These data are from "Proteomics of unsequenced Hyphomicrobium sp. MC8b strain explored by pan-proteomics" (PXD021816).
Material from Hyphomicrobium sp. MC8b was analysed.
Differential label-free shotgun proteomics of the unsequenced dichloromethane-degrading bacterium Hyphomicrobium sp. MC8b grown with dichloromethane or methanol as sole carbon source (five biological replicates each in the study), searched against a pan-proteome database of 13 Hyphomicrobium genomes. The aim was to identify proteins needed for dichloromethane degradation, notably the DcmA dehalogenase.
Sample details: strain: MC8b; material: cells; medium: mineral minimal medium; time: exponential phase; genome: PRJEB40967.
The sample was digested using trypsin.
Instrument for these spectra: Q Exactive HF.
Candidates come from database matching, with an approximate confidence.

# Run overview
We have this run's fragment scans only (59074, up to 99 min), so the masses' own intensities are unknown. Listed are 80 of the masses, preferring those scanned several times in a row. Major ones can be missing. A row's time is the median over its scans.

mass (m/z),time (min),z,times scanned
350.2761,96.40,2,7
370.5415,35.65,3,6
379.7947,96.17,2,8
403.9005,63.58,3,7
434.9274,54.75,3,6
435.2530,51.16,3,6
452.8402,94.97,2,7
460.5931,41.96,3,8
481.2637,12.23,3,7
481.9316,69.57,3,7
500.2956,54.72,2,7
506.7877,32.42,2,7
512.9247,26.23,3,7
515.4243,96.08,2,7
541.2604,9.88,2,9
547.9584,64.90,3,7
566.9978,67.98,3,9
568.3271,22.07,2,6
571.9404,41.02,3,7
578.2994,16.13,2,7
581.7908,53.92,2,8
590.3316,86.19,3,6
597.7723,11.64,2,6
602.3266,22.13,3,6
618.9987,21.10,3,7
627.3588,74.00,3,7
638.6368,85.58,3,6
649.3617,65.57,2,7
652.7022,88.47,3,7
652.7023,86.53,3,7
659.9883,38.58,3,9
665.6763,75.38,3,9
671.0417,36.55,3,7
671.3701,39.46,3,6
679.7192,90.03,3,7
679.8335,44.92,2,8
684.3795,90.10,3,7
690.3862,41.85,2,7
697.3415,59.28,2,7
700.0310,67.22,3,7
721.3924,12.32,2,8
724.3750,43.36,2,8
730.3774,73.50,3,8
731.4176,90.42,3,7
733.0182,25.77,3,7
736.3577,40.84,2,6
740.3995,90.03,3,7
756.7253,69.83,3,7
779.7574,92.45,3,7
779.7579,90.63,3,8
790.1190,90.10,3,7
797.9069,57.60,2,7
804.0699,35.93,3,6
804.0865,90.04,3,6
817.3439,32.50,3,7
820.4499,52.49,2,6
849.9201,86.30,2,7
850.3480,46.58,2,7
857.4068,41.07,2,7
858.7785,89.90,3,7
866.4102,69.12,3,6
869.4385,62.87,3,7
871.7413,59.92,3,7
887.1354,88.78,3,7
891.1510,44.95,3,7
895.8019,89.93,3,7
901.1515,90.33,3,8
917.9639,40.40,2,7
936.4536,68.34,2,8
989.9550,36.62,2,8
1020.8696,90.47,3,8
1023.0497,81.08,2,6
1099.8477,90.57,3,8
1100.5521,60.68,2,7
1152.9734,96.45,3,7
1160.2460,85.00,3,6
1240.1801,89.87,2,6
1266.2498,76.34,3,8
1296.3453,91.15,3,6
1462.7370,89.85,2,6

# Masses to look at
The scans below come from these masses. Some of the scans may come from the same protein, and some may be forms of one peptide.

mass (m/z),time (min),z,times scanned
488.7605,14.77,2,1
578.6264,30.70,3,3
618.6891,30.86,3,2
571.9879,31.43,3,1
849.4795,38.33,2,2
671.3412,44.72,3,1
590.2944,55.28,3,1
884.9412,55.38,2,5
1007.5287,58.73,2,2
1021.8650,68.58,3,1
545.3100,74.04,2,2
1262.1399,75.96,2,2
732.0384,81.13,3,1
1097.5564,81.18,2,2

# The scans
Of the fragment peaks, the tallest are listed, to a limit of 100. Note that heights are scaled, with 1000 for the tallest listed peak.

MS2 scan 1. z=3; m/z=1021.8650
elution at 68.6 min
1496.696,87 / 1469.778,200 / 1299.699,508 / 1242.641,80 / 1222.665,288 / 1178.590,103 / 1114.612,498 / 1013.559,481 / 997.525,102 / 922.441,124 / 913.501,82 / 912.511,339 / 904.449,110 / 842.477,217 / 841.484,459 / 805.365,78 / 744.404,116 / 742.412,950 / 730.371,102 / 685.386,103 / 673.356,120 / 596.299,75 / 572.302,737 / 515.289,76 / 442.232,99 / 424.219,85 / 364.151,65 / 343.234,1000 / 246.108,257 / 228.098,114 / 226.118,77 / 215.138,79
Interpreted peaks:
215.138 TL internal
228.098 b3-18
246.108 b3
343.234 y3
364.151 YEA internal
442.232 b5-18
515.289 y5
572.302 y6
685.386 y7
742.412 y8
805.365 b8-18
841.484 y9
904.449 b9-18
912.511 y10
922.441 b9
1013.559 y11
1114.612 y12
1178.590 b11
1299.699 y14
1469.778 y16
Interpretation: SGTLTYEAVKQTTDVGLGQTTAVGIGGDPVK (prob. 90%)

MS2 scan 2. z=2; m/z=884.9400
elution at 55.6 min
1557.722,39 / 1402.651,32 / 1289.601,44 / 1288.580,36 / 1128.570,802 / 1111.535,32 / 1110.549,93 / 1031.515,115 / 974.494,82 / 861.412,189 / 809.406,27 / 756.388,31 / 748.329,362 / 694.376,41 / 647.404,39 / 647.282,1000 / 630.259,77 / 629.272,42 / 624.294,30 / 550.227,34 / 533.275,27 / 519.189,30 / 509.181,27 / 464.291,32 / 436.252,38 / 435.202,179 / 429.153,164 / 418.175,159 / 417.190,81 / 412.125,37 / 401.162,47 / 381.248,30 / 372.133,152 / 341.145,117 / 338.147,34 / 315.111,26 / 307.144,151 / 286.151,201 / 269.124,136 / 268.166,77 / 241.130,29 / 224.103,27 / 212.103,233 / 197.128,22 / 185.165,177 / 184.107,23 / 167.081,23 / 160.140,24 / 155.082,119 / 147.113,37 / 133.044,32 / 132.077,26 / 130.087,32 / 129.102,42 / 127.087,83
Interpreted peaks:
127.087 GP-28 internal
129.102 y1-18
130.087 y1-17
133.044 imm. C(cam)
147.113 y1
155.082 GP internal
184.107 PN-28 internal
185.165 a2
212.103 PN internal
268.166 PGL internal
269.124 GPN internal
307.144 y2
315.111 C(+57.02)PG internal
341.145 PDQ internal
372.133 PNC(+57.02) internal
381.248 PGLL internal
417.190 y3-18
418.175 y3-17
429.153 GPNC(+57.02) internal
435.202 y3
550.227 y4
629.272 y5-18
630.259 y5-17
647.282 y5
748.329 y6
861.412 y7
974.494 y8
1031.515 y9
1110.549 y10-18
1111.535 y10-17
1128.570 y10
1402.651 y12
Interpretation: LVGPNC(+57.02)PGLLTPDQC(+57.02)K (prob. 50%) / LVGPNC(+57.02)PGILTPDQC(+57.02)K (prob. 50%)
Leucine and isoleucine cannot be told apart here.

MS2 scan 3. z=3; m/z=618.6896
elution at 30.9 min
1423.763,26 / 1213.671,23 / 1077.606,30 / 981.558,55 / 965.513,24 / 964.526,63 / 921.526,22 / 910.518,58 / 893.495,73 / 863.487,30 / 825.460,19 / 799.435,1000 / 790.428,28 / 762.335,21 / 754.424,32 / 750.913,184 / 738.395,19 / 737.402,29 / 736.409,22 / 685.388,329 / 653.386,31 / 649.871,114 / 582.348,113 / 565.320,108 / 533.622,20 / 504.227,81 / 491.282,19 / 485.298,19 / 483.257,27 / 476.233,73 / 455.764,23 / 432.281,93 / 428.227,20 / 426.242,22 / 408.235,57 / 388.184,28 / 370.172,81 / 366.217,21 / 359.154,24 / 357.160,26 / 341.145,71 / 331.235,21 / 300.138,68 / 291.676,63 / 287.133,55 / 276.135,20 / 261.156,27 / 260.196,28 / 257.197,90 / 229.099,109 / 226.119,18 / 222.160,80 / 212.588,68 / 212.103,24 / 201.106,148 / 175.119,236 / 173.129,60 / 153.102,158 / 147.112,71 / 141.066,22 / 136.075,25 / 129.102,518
Interpreted peaks:
129.102 b2^2+
175.119 y1
201.106 PM-28 internal
229.099 PM internal
257.197 b2
276.135 AGF internal
291.676 y5^2+
300.138 PMA internal
357.160 PMAG internal
408.235 PPGR internal
455.764 y9^2+
485.298 b4
491.282 y10^2+
504.227 PMAGF internal
565.320 y5-17
582.348 y5
649.871 y13^2+
653.386 y6
685.388 b14^2+
737.402 y7-17
750.913 y15^2+
754.424 y7
790.428 y16-18^2+
799.435 y16^2+
863.487 y17^2+
893.495 y9-17
910.518 y9
964.526 y10-17
981.558 y10
1077.606 y11-17
Interpretation: KKPMAGFIAGVTAPPGRR (prob. 99%)

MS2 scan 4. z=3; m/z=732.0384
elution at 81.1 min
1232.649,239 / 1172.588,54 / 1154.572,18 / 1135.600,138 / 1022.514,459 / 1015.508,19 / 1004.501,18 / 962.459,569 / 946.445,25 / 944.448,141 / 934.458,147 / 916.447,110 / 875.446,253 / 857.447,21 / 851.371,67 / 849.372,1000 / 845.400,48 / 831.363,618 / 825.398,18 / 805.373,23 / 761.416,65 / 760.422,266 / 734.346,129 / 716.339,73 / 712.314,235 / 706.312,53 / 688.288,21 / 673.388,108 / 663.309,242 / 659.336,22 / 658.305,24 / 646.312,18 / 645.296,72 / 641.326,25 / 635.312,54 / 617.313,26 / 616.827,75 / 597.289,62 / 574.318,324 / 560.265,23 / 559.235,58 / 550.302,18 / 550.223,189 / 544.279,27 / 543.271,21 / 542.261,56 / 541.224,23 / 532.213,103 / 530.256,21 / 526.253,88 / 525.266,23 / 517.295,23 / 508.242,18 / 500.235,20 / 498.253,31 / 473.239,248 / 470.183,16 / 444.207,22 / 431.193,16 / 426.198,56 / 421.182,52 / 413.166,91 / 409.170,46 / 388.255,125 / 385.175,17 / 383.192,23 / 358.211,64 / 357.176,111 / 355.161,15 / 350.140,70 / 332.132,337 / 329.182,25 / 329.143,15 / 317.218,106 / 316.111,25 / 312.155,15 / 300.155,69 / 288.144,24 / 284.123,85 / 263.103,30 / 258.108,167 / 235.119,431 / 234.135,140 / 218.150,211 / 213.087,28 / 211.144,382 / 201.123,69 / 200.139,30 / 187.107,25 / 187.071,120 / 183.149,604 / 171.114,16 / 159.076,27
Interpreted peaks: nothing assigned
Interpretation: no peptide assigned

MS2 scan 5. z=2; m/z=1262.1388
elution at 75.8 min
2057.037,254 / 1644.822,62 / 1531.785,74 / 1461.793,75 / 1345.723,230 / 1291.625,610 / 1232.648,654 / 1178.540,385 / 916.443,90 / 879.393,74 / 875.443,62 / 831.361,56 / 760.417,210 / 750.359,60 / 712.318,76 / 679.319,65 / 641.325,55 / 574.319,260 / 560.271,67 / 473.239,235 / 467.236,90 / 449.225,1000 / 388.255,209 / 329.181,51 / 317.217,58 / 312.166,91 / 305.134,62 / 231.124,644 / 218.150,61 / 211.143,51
Interpreted peaks: nothing assigned
Interpretation: no peptide assigned

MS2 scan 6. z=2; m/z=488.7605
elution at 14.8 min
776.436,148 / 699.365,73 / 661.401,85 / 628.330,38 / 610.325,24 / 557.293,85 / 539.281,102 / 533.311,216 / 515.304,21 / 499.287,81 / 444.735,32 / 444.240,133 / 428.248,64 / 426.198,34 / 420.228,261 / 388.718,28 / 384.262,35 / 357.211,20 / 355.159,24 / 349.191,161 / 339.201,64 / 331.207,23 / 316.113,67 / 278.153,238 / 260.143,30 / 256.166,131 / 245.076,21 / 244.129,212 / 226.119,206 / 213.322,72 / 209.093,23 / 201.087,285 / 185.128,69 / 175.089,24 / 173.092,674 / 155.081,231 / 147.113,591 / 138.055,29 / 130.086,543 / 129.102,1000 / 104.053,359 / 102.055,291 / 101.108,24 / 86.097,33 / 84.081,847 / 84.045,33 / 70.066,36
Interpreted peaks:
84.045 imm. E-18
84.081 imm. K-17
86.097 imm. L/I
101.108 imm. K
102.055 imm. E
104.053 imm. M
129.102 y1-18
130.086 y1-17
147.113 y1
173.092 a2
185.128 LA internal
201.087 b2
244.129 DK internal
245.076 ED internal
256.166 LAA internal
260.143 y2-18
278.153 y2
316.113 b3
331.207 y6^2+
349.191 y3
357.211 DKL internal
384.262 KLAA internal
388.718 y7^2+
420.228 y4
426.198 b4-18
428.248 DKLA internal
444.240 y8-18^2+
533.311 y5
539.281 b5-18
557.293 b5
610.325 b6-18
628.330 b6
661.401 y6
699.365 b7
776.436 y7
Interpretation: AEDKLAAMK (prob. 99%)

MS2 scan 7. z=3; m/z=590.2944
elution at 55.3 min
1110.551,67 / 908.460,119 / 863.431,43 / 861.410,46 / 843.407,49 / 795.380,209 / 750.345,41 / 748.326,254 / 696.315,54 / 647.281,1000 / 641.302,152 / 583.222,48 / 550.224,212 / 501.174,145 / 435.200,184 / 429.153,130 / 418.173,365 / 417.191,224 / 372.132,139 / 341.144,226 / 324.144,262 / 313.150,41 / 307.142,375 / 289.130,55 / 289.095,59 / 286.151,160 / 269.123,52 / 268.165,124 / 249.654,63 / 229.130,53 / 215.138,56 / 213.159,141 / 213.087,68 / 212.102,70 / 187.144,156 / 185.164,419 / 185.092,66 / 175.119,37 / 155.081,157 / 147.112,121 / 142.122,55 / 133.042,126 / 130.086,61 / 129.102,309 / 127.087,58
Interpreted peaks:
127.087 GP-28 internal
129.102 y1-18
130.086 y1-17
133.042 imm. C(cam)
147.112 y1
155.081 GP internal
185.092 PD-28 internal
185.164 a2
187.144 LT-28 internal
212.102 PN internal
213.087 PD internal
213.159 b2
215.138 LT internal
268.165 PGL internal
269.123 GPN internal
289.095 QC(+57.02) internal
289.130 y2-18
307.142 y2
324.144 y5^2+
341.144 PDQ internal
372.132 PNC(+57.02) internal
417.191 y3-18
418.173 y3-17
429.153 GPNC(+57.02) internal
435.200 y3
501.174 PDQC(+57.02) internal
550.224 y4
641.302 b6
647.281 y5
748.326 y6
750.345 y13^2+
795.380 b8
843.407 y7-18
861.410 y7
908.460 b9
1110.551 y10-18
Interpretation: LVGPNC(+57.02)PGLLTPDQC(+57.02)K (prob. 50%) / LVGPNC(+57.02)PGILTPDQC(+57.02)K (prob. 50%)
Leucine and isoleucine cannot be told apart here.

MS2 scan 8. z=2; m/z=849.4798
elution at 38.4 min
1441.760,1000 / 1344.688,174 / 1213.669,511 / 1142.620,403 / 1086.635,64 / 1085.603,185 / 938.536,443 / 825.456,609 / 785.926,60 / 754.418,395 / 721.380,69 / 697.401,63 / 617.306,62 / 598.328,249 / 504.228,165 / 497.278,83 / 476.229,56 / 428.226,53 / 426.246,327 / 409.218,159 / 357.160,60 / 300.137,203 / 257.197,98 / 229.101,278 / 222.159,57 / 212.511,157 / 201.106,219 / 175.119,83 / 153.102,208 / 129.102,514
Relative to scan 3, this peptide measures about 156.10 Da lighter. Recurring here: that scan's b2 and y1. Moved by the same mass: scan 3's y5 to 426.246 (y4 here), y6 to 497.278 (y5 here), y7 to 598.328 (y6 here), y9 to 754.418 (y8 here), y10 to 825.456 (y9 here).
Interpreted peaks:
175.119 y1
201.106 PM-28 internal
229.101 PM internal
257.197 b2
300.137 PMA internal
357.160 PMAG internal
409.218 y4-17
426.246 y4
497.278 y5
504.228 PMAGF internal
598.328 y6
617.306 PMAGFI internal
697.401 y7
721.380 y15^2+
754.418 y8
825.456 y9
938.536 y10
1085.603 y11
1142.620 y12
1213.669 y13
1344.688 y14
1441.760 y15
Interpretation: KKPMAGFIAGVTAPPGR (prob. 99%)

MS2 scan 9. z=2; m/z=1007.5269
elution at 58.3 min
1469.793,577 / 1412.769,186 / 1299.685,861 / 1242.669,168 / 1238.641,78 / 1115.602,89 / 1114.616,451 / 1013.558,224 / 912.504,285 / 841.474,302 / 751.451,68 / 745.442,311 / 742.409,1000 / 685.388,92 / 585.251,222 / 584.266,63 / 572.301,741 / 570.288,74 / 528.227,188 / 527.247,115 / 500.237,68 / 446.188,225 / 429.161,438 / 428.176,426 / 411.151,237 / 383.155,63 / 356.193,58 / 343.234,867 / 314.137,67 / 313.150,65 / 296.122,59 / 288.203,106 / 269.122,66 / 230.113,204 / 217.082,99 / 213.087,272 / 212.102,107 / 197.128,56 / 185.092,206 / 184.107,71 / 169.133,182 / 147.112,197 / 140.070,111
Compared with scan 1, the neutral mass is about 1049.53 Da lighter. Recurring here: scan 1's y7, y8, y9, y10, y11, y12, y14 and y16.
Interpreted peaks:
147.112 y1
169.133 PV-28 internal
197.128 PV internal
212.102 b2-18
213.087 b2-17
217.082 TD internal
230.113 b2
313.150 b3-18
314.137 b3-17
343.234 y3
356.193 GLGQ internal
428.176 b4-18
429.161 b4-17
446.188 b4
527.247 b5-18
528.227 b5-17
572.301 y6
584.266 b6-18
585.251 b6-17
685.388 y7
742.409 y8
841.474 y9
912.504 y10
1013.558 y11
1114.616 y12
1242.669 y13
1299.685 y14
1412.769 y15
1469.793 y16
Interpretation: QTTDVGLGQTTAVGIGGDPVK (prob. 99%)

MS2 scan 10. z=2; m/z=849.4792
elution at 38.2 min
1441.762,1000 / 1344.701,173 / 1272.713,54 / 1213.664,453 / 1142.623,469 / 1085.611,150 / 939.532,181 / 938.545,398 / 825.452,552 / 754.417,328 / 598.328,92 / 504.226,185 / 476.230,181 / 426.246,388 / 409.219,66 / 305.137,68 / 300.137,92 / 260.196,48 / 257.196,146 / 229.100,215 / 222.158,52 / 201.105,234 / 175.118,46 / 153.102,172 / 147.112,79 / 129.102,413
Same precursor as scan 8 and at about the same time. Recurring here: that scan's y8, y9, y10, y11, y12, y13, y14 and y15.
Interpreted peaks:
175.118 y1
201.105 PM-28 internal
229.100 PM internal
257.196 b2
300.137 PMA internal
409.219 y4-17
426.246 y4
504.226 PMAGF internal
598.328 y6
754.417 y8
825.452 y9
938.545 y10
1085.611 y11
1142.623 y12
1213.664 y13
1272.713 b13
1344.701 y14
1441.762 y15
Interpretation: KKPMAGFIAGVTAPPGR (prob. 99%)

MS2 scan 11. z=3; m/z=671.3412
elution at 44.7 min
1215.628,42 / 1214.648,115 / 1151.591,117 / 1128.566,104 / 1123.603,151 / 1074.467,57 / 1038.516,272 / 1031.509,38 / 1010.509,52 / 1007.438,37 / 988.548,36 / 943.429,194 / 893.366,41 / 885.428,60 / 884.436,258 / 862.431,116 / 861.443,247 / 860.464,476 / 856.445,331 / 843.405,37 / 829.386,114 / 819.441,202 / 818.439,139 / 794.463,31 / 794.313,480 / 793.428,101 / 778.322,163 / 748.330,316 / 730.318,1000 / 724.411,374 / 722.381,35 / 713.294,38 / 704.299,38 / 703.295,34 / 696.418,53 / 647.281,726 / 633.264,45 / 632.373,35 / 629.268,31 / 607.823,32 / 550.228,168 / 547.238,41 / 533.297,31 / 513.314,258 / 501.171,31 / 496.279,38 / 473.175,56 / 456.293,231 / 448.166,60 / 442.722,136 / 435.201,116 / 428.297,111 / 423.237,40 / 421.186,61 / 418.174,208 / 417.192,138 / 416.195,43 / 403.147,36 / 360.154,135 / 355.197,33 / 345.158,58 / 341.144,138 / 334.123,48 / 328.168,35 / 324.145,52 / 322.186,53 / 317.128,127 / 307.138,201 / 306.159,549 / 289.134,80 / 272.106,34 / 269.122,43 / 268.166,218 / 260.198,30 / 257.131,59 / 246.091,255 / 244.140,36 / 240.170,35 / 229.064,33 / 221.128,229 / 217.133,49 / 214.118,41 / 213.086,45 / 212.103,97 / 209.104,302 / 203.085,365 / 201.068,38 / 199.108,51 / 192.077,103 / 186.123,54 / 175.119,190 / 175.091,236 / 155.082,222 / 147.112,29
Interpreted peaks:
147.112 y1
244.140 b2
268.166 PGL internal
269.122 GPN internal
289.134 y2-18
307.138 y2
324.145 y5^2+
341.144 PDQ internal
417.192 y3-18
418.174 y3-17
428.297 a4
435.201 y3
442.722 b8^2+
456.293 b4
496.279 b5-17
513.314 b5
550.228 y4
629.268 y5-18
647.281 y5
696.418 a7
724.411 b7
730.318 y6-18
748.330 y6
843.405 y7-18
856.445 a8
884.436 b8
1031.509 y9
1038.516 b10
1123.603 a11
1128.566 y10
1151.591 b11
Interpretation: SRLVGPNC(+57.02)PGLLTPDQC(+57.02)K (prob. 50%) / SRLVGPNC(+57.02)PGILTPDQC(+57.02)K (prob. 50%)
Leucine and isoleucine cannot be told apart here.
Likely also present: MAMNVPM(+15.99)EDMR [z=2] - y1 175.119, b2 203.085, y2 306.159, b3 334.123, y3 421.186, b4 448.166, b5 547.238, y6 794.313

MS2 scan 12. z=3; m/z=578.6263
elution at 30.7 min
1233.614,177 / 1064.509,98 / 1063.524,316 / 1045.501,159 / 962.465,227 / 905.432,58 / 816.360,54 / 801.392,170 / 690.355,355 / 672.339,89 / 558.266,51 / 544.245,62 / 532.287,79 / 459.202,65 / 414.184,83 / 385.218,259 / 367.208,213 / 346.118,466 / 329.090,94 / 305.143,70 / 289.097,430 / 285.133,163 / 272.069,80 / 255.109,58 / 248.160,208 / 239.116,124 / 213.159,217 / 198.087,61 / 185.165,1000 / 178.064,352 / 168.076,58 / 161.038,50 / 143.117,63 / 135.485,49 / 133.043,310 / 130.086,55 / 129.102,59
Interpreted peaks:
129.102 y1-18
130.086 y1-17
133.043 imm. C(cam)
185.165 a2
213.159 b2
248.160 y2
285.133 FH internal
289.097 C(+57.02)Q internal
346.118 C(+57.02)QG internal
367.208 y3-18
385.218 y3
459.202 IC(+57.02)QG internal
532.287 y4
558.266 b5
672.339 y6-18
690.355 y6
801.392 y7-17
905.432 y8
962.465 y9
1045.501 y10-18
1063.524 y10
1233.614 y12
Interpretation: VIC(+57.02)QGITGSQGTFHTK (prob. 99%)

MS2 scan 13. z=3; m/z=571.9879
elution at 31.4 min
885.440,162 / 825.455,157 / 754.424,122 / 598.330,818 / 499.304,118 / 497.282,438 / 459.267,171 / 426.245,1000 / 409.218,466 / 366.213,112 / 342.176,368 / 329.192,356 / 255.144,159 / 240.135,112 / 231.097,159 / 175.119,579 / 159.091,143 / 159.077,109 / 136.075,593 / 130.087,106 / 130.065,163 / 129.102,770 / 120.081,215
Relative to scan 8, this peptide measures about 16.00 Da heavier. Recurring here: scan 8's y1, y4, y5, y6, y8 and y9.
Interpreted peaks:
120.081 imm. F
129.102 b2^2+
175.119 y1
329.192 y3
409.218 y4-17
426.245 y4
497.282 y5
598.330 y6
754.424 y8
825.455 y9
Interpretation: KKPM(+15.99)AGFIAGVTAPPGR (prob. 99%)

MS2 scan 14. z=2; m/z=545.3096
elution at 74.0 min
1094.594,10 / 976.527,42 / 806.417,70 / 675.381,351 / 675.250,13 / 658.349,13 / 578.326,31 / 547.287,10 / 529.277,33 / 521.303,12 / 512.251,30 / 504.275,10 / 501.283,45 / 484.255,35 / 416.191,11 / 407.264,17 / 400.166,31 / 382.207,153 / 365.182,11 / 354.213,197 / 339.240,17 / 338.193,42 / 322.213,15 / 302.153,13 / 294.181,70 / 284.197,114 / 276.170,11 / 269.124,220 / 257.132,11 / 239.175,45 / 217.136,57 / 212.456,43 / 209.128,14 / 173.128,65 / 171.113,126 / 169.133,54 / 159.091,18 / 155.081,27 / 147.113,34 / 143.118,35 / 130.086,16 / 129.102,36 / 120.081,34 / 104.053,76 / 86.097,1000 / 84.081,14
Interpreted peaks:
84.081 imm. K-17
86.097 imm. L/I
104.053 imm. M
120.081 imm. F
129.102 y1-18
130.086 y1-17
143.118 a2
147.113 y1
155.081 PG internal
171.113 b2
269.124 PGN internal
276.170 y2-18
284.197 b3
294.181 y2
302.153 GIM internal
338.193 y6^2+
382.207 PGNI internal
400.166 MPGN internal
407.264 y3
504.275 y4-17
521.303 y4
529.277 PGNIF internal
578.326 y5
658.349 y6-17
675.381 y6
806.417 y7
976.527 y9
Interpretation: IGIMPGNIFK (prob. 99%)

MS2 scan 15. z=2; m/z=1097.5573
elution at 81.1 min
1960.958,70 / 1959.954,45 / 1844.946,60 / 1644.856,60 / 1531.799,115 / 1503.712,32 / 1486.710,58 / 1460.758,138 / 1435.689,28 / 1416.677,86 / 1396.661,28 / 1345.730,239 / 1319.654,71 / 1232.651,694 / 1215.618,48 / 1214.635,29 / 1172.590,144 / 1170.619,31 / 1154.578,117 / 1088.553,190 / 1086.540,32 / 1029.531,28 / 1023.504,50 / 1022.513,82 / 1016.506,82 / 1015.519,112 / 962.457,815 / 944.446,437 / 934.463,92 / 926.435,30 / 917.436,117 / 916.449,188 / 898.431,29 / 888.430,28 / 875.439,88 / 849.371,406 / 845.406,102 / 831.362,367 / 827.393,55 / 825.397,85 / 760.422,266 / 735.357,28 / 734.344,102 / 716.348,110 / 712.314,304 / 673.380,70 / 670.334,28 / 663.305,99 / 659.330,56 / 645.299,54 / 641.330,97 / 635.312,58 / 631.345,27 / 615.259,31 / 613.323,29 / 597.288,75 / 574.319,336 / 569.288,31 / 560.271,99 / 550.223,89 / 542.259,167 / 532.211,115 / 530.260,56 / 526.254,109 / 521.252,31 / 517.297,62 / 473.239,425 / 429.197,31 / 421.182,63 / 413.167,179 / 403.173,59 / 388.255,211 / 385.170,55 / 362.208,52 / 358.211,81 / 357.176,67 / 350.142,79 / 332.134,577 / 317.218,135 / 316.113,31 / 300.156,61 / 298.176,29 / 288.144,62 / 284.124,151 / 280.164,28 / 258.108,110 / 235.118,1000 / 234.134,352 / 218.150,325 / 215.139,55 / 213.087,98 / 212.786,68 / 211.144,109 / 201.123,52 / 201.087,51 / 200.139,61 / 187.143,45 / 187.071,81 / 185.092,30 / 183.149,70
Interpreted peaks: nothing assigned
Interpretation: no peptide assigned

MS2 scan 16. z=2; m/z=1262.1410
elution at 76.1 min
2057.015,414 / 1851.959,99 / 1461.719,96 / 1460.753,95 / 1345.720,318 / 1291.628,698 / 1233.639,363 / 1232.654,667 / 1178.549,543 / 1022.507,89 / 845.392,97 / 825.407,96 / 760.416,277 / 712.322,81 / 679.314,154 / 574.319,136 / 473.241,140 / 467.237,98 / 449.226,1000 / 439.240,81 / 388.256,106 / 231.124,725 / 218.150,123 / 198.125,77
Interpreted peaks: nothing assigned
Interpretation: unknown

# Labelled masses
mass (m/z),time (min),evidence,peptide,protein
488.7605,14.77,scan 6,AEDKLAAMK,a variant or close relative of sucD
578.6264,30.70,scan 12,VIC(+57.02)QGITGSQGTFHTK,sucD
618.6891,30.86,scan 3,KKPMAGFIAGVTAPPGRR,sucD
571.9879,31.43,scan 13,KKPM(+15.99)AGFIAGVTAPPGR,sucD
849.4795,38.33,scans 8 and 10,KKPMAGFIAGVTAPPGR,sucD
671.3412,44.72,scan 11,SRLVGPNC(+57.02)PGLLTPDQC(+57.02)K (I or L uncertain),a variant or close relative of sucD
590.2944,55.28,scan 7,LVGPNC(+57.02)PGLLTPDQC(+57.02)K (I or L uncertain),a variant or close relative of sucD
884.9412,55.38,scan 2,LVGPNC(+57.02)PGLLTPDQC(+57.02)K (I or L uncertain),a variant or close relative of sucD
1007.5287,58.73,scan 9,QTTDVGLGQTTAVGIGGDPVK,sucD
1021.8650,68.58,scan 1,SGTLTYEAVKQTTDVGLGQTTAVGIGGDPVK,sucD
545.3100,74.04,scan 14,IGIMPGNIFK,a variant or close relative of sucD
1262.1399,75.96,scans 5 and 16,unknown,-
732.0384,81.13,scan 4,unknown,-
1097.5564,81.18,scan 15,unknown,-

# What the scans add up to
- Scans 1, 2, 3, 6, 7, 8, 9, 10, 11, 12, 13 and 14: 9 peptides of Succinate--CoA ligase [ADP-forming] subunit alpha (sucD, A0A1I7NSG6, Hyphomicrobium facile) or of its close relatives.